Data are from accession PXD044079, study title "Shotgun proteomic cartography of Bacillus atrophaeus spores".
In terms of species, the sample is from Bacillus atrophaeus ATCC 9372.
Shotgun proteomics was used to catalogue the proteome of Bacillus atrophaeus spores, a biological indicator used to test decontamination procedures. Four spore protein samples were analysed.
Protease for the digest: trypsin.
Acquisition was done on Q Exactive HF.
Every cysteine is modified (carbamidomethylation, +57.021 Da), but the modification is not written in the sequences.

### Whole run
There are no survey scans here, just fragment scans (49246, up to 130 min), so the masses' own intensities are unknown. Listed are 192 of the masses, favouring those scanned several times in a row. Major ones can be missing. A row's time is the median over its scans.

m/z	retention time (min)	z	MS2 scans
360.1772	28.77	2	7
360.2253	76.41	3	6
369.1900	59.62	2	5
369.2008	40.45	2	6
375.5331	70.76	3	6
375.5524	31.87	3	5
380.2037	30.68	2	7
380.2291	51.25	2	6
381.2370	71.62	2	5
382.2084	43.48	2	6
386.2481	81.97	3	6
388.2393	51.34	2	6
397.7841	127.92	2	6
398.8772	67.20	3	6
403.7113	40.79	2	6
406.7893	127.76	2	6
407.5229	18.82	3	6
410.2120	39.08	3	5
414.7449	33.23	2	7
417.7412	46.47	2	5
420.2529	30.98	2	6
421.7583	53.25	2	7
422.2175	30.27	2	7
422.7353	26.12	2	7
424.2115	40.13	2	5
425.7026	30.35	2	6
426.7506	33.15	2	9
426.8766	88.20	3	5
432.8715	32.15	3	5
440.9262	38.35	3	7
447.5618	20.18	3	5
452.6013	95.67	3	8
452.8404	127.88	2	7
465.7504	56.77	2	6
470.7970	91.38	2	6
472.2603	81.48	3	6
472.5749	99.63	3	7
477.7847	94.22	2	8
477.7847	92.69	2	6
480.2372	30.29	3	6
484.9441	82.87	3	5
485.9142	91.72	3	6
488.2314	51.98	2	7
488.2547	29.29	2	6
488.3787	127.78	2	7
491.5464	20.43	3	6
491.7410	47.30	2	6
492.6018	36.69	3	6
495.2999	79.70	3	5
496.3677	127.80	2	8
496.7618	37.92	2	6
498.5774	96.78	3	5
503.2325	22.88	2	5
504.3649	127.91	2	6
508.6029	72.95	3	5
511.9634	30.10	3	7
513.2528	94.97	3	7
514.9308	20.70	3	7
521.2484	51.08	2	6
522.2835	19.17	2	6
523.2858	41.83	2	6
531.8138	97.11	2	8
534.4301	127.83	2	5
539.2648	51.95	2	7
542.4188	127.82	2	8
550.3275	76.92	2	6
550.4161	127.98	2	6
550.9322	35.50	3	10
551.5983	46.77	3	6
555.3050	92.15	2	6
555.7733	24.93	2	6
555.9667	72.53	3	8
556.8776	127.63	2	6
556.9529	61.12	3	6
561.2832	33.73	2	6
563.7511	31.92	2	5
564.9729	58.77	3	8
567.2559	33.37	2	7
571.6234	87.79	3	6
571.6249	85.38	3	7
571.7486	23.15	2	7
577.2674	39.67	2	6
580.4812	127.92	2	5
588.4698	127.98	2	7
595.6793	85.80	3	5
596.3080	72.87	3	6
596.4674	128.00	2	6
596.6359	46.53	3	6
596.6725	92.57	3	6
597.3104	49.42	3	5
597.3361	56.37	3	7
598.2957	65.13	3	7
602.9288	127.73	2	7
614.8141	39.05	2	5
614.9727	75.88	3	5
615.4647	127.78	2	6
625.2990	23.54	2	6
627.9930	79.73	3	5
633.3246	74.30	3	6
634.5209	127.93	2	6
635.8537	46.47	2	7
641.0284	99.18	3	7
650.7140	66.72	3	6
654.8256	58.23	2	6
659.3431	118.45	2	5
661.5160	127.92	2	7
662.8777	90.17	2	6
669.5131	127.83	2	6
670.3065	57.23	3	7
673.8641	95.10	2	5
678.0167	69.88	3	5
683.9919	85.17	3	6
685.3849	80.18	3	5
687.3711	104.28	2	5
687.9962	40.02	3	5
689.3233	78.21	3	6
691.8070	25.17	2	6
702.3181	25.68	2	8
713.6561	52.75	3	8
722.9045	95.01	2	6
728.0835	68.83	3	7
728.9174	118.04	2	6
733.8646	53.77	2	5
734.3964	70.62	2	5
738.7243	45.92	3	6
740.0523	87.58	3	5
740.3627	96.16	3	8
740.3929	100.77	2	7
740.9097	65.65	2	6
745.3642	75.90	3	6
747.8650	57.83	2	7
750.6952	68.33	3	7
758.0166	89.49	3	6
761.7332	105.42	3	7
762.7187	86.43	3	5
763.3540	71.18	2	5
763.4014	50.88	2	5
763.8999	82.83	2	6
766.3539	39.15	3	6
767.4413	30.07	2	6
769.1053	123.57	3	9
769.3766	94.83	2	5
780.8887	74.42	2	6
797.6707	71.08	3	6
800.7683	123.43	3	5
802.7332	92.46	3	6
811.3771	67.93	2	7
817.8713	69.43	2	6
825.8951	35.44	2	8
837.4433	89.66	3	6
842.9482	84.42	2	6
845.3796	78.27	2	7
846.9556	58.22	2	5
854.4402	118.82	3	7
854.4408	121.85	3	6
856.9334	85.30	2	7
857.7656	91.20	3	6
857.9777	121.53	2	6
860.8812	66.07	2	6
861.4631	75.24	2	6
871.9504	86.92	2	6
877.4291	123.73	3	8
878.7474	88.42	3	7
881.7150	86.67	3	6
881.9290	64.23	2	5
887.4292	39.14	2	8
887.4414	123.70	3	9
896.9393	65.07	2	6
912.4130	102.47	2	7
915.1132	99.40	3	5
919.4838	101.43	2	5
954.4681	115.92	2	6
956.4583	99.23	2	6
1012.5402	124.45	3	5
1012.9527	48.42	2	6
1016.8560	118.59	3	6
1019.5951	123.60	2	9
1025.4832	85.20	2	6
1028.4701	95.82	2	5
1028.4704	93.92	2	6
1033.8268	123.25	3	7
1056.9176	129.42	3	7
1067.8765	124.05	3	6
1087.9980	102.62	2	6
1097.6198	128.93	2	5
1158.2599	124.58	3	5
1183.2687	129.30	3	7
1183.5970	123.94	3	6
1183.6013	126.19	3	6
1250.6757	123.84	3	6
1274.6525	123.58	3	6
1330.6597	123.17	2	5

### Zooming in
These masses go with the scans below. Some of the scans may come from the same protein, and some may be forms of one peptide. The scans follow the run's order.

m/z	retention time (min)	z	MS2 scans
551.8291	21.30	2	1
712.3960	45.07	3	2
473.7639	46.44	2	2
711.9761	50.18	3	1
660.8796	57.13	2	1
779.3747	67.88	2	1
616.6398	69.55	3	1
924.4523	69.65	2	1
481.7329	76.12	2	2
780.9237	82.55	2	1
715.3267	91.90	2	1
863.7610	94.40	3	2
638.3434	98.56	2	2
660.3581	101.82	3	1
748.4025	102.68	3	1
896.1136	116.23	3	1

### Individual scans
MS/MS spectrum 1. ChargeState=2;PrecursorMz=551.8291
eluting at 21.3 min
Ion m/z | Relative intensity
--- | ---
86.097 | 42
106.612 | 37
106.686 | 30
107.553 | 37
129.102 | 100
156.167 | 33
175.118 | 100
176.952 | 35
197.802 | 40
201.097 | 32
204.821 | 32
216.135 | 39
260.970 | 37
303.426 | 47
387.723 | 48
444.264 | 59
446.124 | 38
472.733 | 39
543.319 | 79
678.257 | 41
Possible sequences:
  SKIIQAMRR - 0.65
From: Lysine--tRNA ligase (lysS, A0ABN3ZEX4), if the peptide is right
Labelled peaks: 86.097 Imm-L/I; 175.118 y1; 216.135 b2; 387.723 y6++; 444.264 y7++; 543.319 precursor-NH3++

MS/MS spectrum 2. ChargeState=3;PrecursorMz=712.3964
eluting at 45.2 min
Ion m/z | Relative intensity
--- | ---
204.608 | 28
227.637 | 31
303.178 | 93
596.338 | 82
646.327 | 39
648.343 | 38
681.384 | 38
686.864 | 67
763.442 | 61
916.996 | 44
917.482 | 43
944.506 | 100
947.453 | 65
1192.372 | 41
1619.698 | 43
Possible sequences:
  ALRPLPDKYHGLKDVEQR - 0.90
From: Lysine--tRNA ligase (lysS, A0ABN3ZEX4)
Labelled peaks: 303.178 y2; 596.338 b10++; 646.327 y5; 681.384 b12++; 686.864 y11++; 763.442 b7; 916.996 b16++; 944.506 y8

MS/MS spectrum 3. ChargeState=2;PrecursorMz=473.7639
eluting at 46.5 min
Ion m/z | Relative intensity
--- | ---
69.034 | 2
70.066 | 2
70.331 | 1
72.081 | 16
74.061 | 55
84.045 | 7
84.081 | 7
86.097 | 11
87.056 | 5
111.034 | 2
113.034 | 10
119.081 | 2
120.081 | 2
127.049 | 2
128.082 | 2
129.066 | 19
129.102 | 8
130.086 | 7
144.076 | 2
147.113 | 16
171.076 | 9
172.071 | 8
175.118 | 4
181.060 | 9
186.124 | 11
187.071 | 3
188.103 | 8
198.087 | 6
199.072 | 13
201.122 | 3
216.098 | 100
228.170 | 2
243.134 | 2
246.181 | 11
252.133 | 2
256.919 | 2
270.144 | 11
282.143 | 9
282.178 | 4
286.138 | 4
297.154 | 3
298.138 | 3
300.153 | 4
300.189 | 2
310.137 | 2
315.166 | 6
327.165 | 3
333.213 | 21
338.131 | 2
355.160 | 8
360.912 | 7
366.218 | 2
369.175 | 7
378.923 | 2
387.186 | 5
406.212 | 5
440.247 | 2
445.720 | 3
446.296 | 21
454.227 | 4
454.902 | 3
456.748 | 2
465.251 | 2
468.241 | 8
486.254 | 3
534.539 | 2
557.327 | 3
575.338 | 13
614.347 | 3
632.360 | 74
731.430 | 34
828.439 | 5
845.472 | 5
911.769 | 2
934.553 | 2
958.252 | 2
Possible sequences:
  TNVGELSVK - 0.99
From: Lysine--tRNA ligase (lysS, A0ABN3ZEX4)
Labelled peaks: 72.081 Imm-V; 74.061 a1; 84.045 Imm-E-H2O; 84.081 Imm-K-NH3; 86.097 Imm-L/I; 87.056 Imm-N; 129.102 y1-H2O; 130.086 y1-NH3; 147.113 y1; 187.071 internal GE; 188.103 a2; 198.087 b2-H2O; 199.072 b2-NH3; 201.122 internal LS; 216.098 b2; 228.170 y2-H2O; 243.134 internal EL; 246.181 y2; 282.143 internal GEL-H2O; 286.138 internal VGE; 297.154 b3-H2O; 298.138 b3-NH3; 300.153 internal GEL; 300.189 internal LSV; 315.166 b3; 333.213 y3; 355.160 b4-NH3; 366.218 y7++; 387.186 internal GELS; 446.296 y4; 465.251 precursor-NH3++; 557.327 y5-H2O; 575.338 y5; 614.347 y6-H2O; 632.360 y6; 731.430 y7; 828.439 y8-NH3; 845.472 y8

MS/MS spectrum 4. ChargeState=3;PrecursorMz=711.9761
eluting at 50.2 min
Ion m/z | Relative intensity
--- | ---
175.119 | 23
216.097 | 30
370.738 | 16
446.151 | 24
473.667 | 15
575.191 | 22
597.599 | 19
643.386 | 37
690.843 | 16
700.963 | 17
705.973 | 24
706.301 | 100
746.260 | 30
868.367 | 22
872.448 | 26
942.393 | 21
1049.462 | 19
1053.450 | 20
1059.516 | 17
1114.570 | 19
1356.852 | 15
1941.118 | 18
Possible sequences:
  SQEEQNHEELNDQLQVR + a calcium ion in place of two protons (+37.947 Da) (site open) - 0.90
From: Lysine--tRNA ligase (lysS, A0ABN3ZEX4)
Labelled peaks: 175.119 y1; 216.097 b2; 446.151 b7++; 575.191 b9++; 643.386 y5; 690.843 y11++; 705.973 precursor-H2O+++; 706.301 precursor-NH3+++; 746.260 b12++; 872.448 y7; 1114.570 y9

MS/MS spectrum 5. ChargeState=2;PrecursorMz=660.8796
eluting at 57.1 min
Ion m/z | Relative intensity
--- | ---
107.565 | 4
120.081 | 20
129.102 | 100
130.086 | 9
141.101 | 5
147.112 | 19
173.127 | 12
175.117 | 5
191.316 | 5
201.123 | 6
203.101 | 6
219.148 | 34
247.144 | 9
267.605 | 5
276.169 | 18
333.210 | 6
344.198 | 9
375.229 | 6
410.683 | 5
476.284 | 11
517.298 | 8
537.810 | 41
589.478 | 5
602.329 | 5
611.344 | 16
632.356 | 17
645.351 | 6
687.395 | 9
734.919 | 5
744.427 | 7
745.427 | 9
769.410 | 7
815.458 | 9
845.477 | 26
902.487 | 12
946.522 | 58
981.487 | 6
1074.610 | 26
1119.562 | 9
Against scan 3, the neutral mass is about 374.23 Da heavier. Recurring here: that scan's y1, y3, y6 and y8.
Possible sequences:
  VFKTNVGELSVK - 0.99
From: Lysine--tRNA ligase (lysS, A0ABN3ZEX4)
Labelled peaks: 120.081 Imm-F; 129.102 y1-H2O; 130.086 y1-NH3; 147.112 y1; 219.148 a2; 247.144 b2; 276.169 internal FK; 333.210 y3; 476.284 b4; 537.810 y10++; 602.329 y11-H2O++; 611.344 y11++; 632.356 y6; 845.477 y8; 946.522 y9; 1074.610 y10
Probable co-eluting peptide: LSDTSAVQAAVEK (2+, m/z 659.85): 201.123 b2; 517.298 y5; 645.351 y6; 744.427 y7; 815.458 y8; 902.487 y9

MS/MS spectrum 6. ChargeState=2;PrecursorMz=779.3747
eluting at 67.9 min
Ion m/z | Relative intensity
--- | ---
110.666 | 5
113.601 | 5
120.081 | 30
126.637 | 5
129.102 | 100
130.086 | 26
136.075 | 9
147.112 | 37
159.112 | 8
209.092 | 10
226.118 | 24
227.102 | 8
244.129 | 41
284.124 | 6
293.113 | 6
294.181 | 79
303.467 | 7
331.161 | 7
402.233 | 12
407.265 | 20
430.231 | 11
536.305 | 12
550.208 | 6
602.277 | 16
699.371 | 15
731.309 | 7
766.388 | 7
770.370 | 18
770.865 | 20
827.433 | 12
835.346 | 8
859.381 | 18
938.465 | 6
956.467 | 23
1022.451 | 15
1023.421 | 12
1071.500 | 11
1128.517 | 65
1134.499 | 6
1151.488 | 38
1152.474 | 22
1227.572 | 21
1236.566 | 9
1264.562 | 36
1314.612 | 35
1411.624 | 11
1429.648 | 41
Possible sequences:
  KDSVGDEQYEIFK - 0.99
From: Lysine--tRNA ligase (lysS, A0ABN3ZEX4)
Labelled peaks: 120.081 Imm-F; 129.102 y1-H2O; 130.086 y1-NH3; 136.075 Imm-Y; 147.112 y1; 226.118 b2-H2O; 227.102 b2-NH3; 244.129 b2; 293.113 internal YE; 294.181 y2; 331.161 b3; 402.233 a4; 407.265 y3; 430.231 b4; 536.305 y4; 602.277 b6; 699.371 y5; 731.309 b7; 770.370 precursor-H2O++; 770.865 precursor-NH3++; 827.433 y6; 859.381 b8; 938.465 y7-H2O; 956.467 y7; 1022.451 b9; 1071.500 y8; 1128.517 y9; 1151.488 b10; 1227.572 y10; 1236.566 a11; 1264.562 b11; 1314.612 y11; 1411.624 b12; 1429.648 y12

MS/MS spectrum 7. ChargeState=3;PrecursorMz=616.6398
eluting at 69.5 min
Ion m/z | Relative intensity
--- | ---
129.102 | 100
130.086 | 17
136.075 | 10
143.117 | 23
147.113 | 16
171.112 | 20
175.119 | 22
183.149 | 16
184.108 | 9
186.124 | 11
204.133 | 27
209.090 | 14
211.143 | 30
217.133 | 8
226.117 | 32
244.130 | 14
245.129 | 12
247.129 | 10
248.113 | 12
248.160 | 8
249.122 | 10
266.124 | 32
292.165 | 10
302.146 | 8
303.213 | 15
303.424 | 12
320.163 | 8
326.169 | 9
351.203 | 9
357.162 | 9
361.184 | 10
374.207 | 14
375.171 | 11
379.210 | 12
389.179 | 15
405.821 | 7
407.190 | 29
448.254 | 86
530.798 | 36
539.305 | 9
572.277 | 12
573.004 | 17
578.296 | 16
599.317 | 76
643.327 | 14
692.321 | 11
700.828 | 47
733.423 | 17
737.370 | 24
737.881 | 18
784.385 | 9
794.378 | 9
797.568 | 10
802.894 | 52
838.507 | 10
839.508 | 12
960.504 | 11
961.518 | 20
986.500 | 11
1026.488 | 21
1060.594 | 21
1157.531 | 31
Possible sequences:
  DKMNQLRDNGIDPFGK - 0.90
From: Lysine--tRNA ligase (lysS, A0ABN3ZEX4)
Labelled peaks: 129.102 y1-H2O; 130.086 y1-NH3; 147.113 y1; 186.124 y2-H2O; 204.133 y2; 226.117 b2-H2O; 244.130 b2; 326.169 internal IDP; 351.203 y3; 357.162 b3-H2O; 375.171 b3; 448.254 y4; 578.296 y15+++; 643.327 b11++; 692.321 b12-NH3++; 700.828 b12++; 737.370 y13++; 794.378 y14-NH3++; 802.894 y14++

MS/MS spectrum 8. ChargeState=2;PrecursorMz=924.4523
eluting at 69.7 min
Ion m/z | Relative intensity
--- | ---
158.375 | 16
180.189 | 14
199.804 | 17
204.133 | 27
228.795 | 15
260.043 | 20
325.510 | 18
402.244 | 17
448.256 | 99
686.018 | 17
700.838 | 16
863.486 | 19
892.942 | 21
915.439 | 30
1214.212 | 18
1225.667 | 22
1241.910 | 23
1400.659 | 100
Same neutral mass as scan 7, at another charge and at about the same time. Recurring here: scan 7's b12++, y2 and y4.
Possible sequences:
  DKMNQLRDNGIDPFGK - 0.60
From: Lysine--tRNA ligase (lysS, A0ABN3ZEX4), if the peptide is right
Labelled peaks: 204.133 y2; 448.256 y4; 700.838 b12++; 915.439 precursor-H2O++; 1400.659 b12

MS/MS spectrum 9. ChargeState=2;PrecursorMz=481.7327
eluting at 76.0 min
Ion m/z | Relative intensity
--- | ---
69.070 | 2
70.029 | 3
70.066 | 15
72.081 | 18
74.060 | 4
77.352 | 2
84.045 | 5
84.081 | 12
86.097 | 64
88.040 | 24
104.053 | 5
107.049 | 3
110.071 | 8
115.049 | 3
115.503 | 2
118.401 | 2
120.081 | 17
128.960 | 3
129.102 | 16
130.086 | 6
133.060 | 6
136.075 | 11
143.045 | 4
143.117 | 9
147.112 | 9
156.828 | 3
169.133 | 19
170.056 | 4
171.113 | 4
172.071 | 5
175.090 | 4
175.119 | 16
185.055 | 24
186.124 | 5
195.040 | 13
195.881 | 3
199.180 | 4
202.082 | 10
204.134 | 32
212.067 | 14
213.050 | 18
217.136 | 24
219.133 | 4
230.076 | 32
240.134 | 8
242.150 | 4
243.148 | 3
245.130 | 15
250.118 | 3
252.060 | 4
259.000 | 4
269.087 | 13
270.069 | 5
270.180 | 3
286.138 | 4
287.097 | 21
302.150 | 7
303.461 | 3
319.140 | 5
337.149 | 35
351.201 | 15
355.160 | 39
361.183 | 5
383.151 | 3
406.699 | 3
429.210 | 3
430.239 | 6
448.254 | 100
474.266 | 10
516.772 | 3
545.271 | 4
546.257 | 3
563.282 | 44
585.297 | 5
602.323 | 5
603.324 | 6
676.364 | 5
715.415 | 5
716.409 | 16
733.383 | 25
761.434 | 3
Compared with scan 7, this peptide measures about 885.45 Da lighter. Shared peaks include scan 7's y1, y2, y3 and y4.
Possible sequences:
  DNGIDPFGK - 0.99
From: Lysine--tRNA ligase (lysS, A0ABN3ZEX4)
Labelled peaks: 70.066 Imm-P; 84.081 Imm-K-NH3; 86.097 Imm-L/I; 88.040 a1; 120.081 Imm-F; 129.102 y1-H2O; 130.086 y1-NH3; 143.117 internal GI-CO; 147.112 y1; 171.113 internal GI; 172.071 internal NG; 186.124 y2-H2O; 202.082 a2; 204.134 y2; 212.067 b2-H2O; 213.050 b2-NH3; 230.076 b2; 245.130 internal PF; 269.087 b3-H2O; 270.069 b3-NH3; 286.138 internal GID; 287.097 b3; 302.150 internal PFG; 351.201 y3; 383.151 b4-NH3; 448.254 y4; 545.271 y5-H2O; 546.257 y5-NH3; 563.282 y5; 676.364 y6; 733.383 y7

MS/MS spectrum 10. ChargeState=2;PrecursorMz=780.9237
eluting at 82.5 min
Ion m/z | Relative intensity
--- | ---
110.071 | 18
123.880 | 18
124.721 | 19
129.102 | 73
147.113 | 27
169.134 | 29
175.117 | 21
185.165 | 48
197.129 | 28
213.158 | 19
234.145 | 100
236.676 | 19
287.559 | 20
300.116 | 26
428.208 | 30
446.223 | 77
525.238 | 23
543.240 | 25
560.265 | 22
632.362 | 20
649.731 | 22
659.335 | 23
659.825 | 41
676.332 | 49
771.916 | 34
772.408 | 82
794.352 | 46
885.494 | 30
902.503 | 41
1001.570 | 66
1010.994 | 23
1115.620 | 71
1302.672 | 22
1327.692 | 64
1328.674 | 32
Possible sequences:
  QRYLDLIVNPDSK - 0.99
From: Lysine--tRNA ligase (lysS, A0ABN3ZEX4)
Labelled peaks: 129.102 y1-H2O; 147.113 y1; 185.165 internal IV-CO; 213.158 internal IV; 234.145 y2; 300.116 internal PDS; 428.208 y4-H2O; 446.223 y4; 543.240 y5-NH3; 560.265 y5; 659.335 y6; 676.332 b5; 771.916 precursor-H2O++; 772.408 y7; 885.494 y8; 902.503 b7; 1001.570 b8; 1115.620 b9; 1327.692 b11

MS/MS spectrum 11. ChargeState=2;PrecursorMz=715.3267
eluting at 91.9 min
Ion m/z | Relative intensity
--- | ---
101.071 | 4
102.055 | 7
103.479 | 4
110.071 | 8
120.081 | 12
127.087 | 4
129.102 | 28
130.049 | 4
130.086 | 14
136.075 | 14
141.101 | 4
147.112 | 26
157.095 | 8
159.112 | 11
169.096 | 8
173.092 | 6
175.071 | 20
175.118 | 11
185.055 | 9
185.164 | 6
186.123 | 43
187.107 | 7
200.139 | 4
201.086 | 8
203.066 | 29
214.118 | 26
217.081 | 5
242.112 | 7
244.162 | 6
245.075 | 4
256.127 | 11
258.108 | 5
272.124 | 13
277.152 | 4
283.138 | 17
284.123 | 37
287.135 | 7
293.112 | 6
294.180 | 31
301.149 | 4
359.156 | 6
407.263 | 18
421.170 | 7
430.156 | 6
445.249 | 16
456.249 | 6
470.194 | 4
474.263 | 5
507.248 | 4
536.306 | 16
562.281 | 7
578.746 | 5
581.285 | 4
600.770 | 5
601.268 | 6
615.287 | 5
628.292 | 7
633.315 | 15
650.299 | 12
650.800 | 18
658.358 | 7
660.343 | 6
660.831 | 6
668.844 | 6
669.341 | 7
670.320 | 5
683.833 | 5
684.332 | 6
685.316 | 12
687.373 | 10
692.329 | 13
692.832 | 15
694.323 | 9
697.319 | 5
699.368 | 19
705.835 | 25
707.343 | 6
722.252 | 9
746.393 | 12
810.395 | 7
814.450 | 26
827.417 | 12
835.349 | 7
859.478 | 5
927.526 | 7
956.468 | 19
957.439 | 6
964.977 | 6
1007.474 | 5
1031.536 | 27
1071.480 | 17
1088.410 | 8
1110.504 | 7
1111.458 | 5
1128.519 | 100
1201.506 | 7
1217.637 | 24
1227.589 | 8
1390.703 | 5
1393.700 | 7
Relative to scan 6, the neutral mass is about 128.10 Da lighter. Shared peaks include scan 6's y2, y3, y4, y5, y6, y7, y9 and y10. Moved by the same mass: scan 6's b3 to 203.066 (b2 here).
Possible sequences:
  DSVGDEQYEIFK - 0.99
From: Lysine--tRNA ligase (lysS, A0ABN3ZEX4)
Labelled peaks: 101.071 Imm-Q; 102.055 Imm-E; 120.081 Imm-F; 129.102 y1-H2O; 130.086 y1-NH3; 136.075 Imm-Y; 147.112 y1; 175.071 a2; 185.055 b2-H2O; 203.066 b2; 272.124 internal VGD; 277.152 y2-NH3; 284.123 b3-H2O; 294.180 y2; 359.156 b4; 407.263 y3; 421.170 internal EQY; 430.156 internal GDEQ; 536.306 y4; 699.368 y5; 810.395 y6-NH3; 827.417 y6; 956.468 y7; 1110.504 y9-H2O; 1128.519 y9; 1227.589 y10

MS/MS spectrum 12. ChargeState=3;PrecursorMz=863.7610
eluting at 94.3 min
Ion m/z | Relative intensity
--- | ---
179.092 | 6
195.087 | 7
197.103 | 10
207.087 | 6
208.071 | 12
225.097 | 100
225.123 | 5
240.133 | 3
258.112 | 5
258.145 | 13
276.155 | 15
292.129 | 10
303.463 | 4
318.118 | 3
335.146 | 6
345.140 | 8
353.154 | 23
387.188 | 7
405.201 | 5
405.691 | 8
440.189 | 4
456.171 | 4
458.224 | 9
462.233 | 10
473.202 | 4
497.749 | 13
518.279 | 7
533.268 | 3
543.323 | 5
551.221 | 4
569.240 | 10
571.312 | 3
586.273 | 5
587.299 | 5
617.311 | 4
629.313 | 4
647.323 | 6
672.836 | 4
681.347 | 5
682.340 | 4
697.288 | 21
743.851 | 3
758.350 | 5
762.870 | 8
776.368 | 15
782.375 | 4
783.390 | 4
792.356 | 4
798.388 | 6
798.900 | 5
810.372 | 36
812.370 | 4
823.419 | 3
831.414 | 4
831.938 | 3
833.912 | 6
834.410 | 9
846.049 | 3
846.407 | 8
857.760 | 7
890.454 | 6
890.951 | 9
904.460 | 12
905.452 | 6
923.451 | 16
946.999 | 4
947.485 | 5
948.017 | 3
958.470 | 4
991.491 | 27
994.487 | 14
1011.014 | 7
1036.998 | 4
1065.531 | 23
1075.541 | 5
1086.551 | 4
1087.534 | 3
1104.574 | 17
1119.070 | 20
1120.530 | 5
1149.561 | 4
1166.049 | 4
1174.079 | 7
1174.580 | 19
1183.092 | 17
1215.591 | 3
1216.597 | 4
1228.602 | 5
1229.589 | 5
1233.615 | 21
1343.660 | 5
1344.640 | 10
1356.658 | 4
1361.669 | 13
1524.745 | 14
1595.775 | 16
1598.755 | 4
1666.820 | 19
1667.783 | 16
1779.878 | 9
Possible sequences:
  SHQSEQIIAAYQELSKEELEEK - 0.99
From: Lysine--tRNA ligase (lysS, A0ABN3ZEX4)
Labelled peaks: 197.103 a2; 207.087 b2-H2O; 225.097 b2; 258.145 y2-H2O; 276.155 y2; 292.129 internal YQ; 335.146 b3-H2O; 345.140 internal QSE; 353.154 b3; 387.188 y3-H2O; 405.201 y3; 405.691 b7++; 440.189 b4; 458.224 internal SEQI; 462.233 b8++; 497.749 b9++; 518.279 y4; 533.268 b10++; 551.221 b5-H2O; 569.240 b5; 617.311 y10++; 629.313 y5-H2O; 647.323 y5; 672.836 y11-NH3++; 681.347 y11++; 697.288 b6; 758.350 y6-H2O; 762.870 y12++; 776.368 y6; 782.375 a7; 792.356 b7-H2O; 798.388 y13++; 810.372 b7; 833.912 y14++; 834.410 b15-H2O++; 857.760 precursor-H2O+++; 890.454 y15++; 890.951 y15++ isotope; 904.460 y7; 905.452 b8-H2O; 923.451 b8; 946.999 y16++; 991.491 y8; 994.487 b9; 1011.014 y17++; 1065.531 b10; 1075.541 y18++; 1086.551 y9-H2O; 1087.534 y9-NH3; 1104.574 y9; 1119.070 y19++; 1174.079 y20-H2O++; 1174.580 y20-NH3++; 1183.092 y20++; 1215.591 y10-H2O; 1216.597 y10-NH3; 1228.602 b11; 1233.615 y10; 1343.660 y11-H2O; 1344.640 y11-NH3; 1356.658 b12; 1361.669 y11; 1524.745 y12; 1595.775 y13; 1598.755 b14; 1666.820 y14; 1667.783 b15-H2O; 1779.878 y15

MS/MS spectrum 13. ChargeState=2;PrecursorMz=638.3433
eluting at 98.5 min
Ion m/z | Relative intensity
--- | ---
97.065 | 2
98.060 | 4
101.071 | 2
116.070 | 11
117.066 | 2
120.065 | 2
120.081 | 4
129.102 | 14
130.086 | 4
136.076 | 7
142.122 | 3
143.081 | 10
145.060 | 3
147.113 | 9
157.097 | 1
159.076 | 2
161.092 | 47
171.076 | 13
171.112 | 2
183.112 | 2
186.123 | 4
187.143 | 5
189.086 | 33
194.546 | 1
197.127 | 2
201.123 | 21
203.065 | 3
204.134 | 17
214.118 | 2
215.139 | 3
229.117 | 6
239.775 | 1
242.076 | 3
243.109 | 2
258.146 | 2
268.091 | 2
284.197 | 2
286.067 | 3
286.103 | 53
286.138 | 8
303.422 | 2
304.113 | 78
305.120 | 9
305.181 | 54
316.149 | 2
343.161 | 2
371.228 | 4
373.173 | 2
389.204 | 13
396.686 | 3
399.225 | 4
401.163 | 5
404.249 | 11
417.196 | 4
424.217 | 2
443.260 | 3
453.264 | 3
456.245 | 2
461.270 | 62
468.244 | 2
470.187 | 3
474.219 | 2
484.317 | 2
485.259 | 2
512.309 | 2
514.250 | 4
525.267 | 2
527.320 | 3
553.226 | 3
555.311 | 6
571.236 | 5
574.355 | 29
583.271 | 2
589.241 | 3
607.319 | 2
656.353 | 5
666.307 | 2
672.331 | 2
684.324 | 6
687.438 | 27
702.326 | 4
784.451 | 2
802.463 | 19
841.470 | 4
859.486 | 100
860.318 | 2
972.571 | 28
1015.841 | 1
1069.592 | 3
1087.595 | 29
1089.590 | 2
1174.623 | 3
Possible sequences:
  TSDLGDLIGVTGK - 0.99
From: Lysine--tRNA ligase (lysS, A0ABN3ZEX4)
Labelled peaks: 129.102 y1-H2O; 130.086 y1-NH3; 147.113 y1; 157.097 internal GV; 159.076 internal TG; 161.092 a2; 171.076 b2-H2O; 171.112 internal LG; 183.112 internal VT-H2O; 186.123 y2-H2O; 189.086 b2; 201.123 internal VT; 203.065 internal SD; 204.134 y2; 229.117 internal DL; 258.146 internal GVT; 284.197 internal LIG; 286.103 b3-H2O; 286.138 internal DLG; 304.113 b3; 305.181 y3; 316.149 internal SDL; 371.228 internal IGVT; 373.173 internal SDLG; 389.204 a4; 399.225 internal LGDL; 401.163 internal DLGD; 404.249 y4; 417.196 b4; 443.260 y5-H2O; 461.270 y5; 474.219 b5; 571.236 b6-H2O; 574.355 y6; 589.241 b6; 684.324 b7-H2O; 687.438 y7; 702.326 b7; 784.451 y8-H2O; 802.463 y8; 841.470 y9-H2O; 859.486 y9; 972.571 y10; 1069.592 y11-H2O; 1087.595 y11; 1174.623 y12

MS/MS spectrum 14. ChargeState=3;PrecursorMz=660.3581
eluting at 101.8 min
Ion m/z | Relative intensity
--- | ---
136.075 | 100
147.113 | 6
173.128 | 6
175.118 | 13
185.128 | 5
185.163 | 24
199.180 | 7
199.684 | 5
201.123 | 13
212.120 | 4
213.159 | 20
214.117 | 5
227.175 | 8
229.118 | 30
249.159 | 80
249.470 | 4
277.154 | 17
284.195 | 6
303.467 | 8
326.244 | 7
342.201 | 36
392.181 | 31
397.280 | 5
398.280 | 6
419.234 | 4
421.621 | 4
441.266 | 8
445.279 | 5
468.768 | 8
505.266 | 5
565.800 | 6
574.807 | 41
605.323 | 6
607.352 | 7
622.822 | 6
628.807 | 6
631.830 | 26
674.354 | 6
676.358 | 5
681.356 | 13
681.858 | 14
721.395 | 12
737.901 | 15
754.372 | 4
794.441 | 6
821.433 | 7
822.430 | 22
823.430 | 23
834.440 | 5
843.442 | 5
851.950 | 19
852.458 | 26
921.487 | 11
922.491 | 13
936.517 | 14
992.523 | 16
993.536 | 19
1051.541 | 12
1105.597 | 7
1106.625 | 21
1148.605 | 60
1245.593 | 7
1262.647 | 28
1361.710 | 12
Possible sequences:
  YLDLIVNPDSKNTFIAR - 0.99
From: Lysine--tRNA ligase (lysS, A0ABN3ZEX4)
Labelled peaks: 136.075 Imm-Y; 175.118 y1; 185.128 internal IA; 185.163 internal IV-CO; 199.180 internal LI-CO; 201.123 internal LD-CO; 213.159 internal IV; 214.117 internal VN; 227.175 internal LI; 229.118 internal LD; 249.159 a2; 277.154 b2; 326.244 internal LIV; 342.201 internal LDL; 392.181 b3; 441.266 internal DLIV; 468.768 y8++; 505.266 b4; 565.800 y10-H2O++; 574.807 y10++; 607.352 y5; 622.822 y11-H2O++; 631.830 y11++; 681.356 y12++; 681.858 y12++ isotope; 721.395 y6; 737.901 y13++; 794.441 y14++; 843.442 y15-NH3++; 851.950 y15++; 852.458 y15++ isotope; 936.517 y8; 1051.541 y9; 1148.605 y10; 1262.647 y11; 1361.710 y12

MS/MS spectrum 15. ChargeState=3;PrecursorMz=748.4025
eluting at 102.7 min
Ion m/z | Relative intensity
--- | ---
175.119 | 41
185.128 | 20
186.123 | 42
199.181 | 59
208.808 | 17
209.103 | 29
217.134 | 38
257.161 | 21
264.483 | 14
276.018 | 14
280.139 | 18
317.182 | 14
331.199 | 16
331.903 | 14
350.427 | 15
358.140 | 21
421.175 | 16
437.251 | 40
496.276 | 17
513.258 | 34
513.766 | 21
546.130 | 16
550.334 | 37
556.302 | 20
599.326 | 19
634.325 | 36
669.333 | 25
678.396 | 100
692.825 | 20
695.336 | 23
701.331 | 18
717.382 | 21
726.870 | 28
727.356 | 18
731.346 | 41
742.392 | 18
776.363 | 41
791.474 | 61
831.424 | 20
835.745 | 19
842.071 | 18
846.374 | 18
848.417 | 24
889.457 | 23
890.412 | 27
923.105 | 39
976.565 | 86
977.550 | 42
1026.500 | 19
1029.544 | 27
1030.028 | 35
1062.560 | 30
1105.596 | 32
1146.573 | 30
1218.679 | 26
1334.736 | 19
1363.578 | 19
Possible sequences:
  GKAGFAHLQDLEGQIQIYVR - 0.99
From: Lysine--tRNA ligase (lysS, A0ABN3ZEX4)
Labelled peaks: 175.119 y1; 186.123 b2; 209.103 internal AH; 257.161 b3; 437.251 y3; 513.258 b10++; 550.334 y4; 634.325 b12++; 669.333 b7; 678.396 y5; 726.870 b14++; 742.392 precursor-H2O+++; 791.474 y6; 976.565 y8; 1029.544 y18++; 1105.596 y9; 1218.679 y10

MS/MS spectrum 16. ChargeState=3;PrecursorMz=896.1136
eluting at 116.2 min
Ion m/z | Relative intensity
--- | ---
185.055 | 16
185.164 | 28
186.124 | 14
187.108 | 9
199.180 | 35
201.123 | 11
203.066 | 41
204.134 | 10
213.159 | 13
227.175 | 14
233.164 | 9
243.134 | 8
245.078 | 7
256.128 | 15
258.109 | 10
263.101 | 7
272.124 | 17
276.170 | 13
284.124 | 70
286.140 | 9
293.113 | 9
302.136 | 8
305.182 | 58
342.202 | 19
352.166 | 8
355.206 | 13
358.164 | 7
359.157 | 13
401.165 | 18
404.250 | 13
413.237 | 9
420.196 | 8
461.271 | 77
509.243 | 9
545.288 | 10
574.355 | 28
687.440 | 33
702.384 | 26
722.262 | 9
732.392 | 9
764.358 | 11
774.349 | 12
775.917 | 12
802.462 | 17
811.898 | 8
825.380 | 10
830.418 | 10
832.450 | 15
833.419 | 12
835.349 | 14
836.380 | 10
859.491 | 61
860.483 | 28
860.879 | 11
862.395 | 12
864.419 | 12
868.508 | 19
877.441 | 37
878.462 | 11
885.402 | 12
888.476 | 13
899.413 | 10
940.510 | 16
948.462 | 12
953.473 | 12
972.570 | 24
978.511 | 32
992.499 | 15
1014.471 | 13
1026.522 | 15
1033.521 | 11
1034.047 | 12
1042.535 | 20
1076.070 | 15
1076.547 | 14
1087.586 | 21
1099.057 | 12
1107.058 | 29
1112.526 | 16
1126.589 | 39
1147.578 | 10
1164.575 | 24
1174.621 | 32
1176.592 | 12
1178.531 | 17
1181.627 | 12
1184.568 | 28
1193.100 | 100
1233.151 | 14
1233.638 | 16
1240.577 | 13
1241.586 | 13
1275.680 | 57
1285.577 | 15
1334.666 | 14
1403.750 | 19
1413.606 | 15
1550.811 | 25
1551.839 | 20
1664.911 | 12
Compared with scan 13, the neutral mass is about 1410.65 Da heavier. Recurring here: that scan's y5, y6, y7, y8, y9, y10, y11 and y12.
Possible sequences:
  DSVGDEQYEIFKTSDLGDLIGVTGK - 0.90
From: Lysine--tRNA ligase (lysS, A0ABN3ZEX4)
Labelled peaks: 185.055 b2-H2O; 186.124 y2-H2O; 187.108 y2-NH3; 199.180 internal LI-CO; 201.123 internal VT; 203.066 b2; 204.134 y2; 227.175 internal LI; 243.134 internal EI; 245.078 internal DE; 258.109 internal EQ; 272.124 internal VGD; 276.170 internal FK; 284.124 b3-H2O; 286.140 internal DLG; 293.113 internal YE; 302.136 b3; 305.182 y3; 342.202 internal DLI; 359.157 b4; 401.165 internal VGDE; 404.250 y4; 461.271 y5; 574.355 y6; 687.440 y7; 702.384 y14++; 775.917 y15++; 802.462 y8; 859.491 y9; 888.476 y17-NH3++; 972.570 y10; 978.511 y18++; 1034.047 y19-NH3++; 1042.535 y19++; 1087.586 y11; 1107.058 y20++; 1164.575 y21++; 1174.621 y12; 1184.568 y22-NH3++; 1193.100 y22++; 1233.638 y23-H2O++; 1275.680 y13; 1403.750 y14

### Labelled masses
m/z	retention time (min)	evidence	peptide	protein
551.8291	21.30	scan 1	SKIIQAMRR (uncertain)	lysS, if the peptide is right
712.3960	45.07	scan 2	ALRPLPDKYHGLKDVEQR	lysS
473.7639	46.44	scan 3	TNVGELSVK	lysS
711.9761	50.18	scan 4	SQEEQNHEELNDQLQVR + a calcium ion in place of two protons (+37.947 Da) (site open)	lysS
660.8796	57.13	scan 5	VFKTNVGELSVK	lysS
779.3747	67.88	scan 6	KDSVGDEQYEIFK	lysS
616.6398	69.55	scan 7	DKMNQLRDNGIDPFGK	lysS
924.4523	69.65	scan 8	DKMNQLRDNGIDPFGK (uncertain)	lysS, if the peptide is right
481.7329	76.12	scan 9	DNGIDPFGK	lysS
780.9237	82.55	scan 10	QRYLDLIVNPDSK	lysS
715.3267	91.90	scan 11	DSVGDEQYEIFK	lysS
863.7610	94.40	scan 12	SHQSEQIIAAYQELSKEELEEK	lysS
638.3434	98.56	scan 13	TSDLGDLIGVTGK	lysS
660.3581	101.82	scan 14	YLDLIVNPDSKNTFIAR	lysS
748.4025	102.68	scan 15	GKAGFAHLQDLEGQIQIYVR	lysS
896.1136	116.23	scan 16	DSVGDEQYEIFKTSDLGDLIGVTGK	lysS

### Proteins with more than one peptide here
- Scans 2, 3, 4, 5, 6, 7, 9, 10, 11, 12, 13, 14, 15 and 16: 14 peptides of Lysine--tRNA ligase (lysS, A0ABN3ZEX4). These scans cover residues 2-18, 20-35, 40-61, 78-135, 145-162 and 165-183 of its 499 residues. Scans 1 and 8 may belong here too.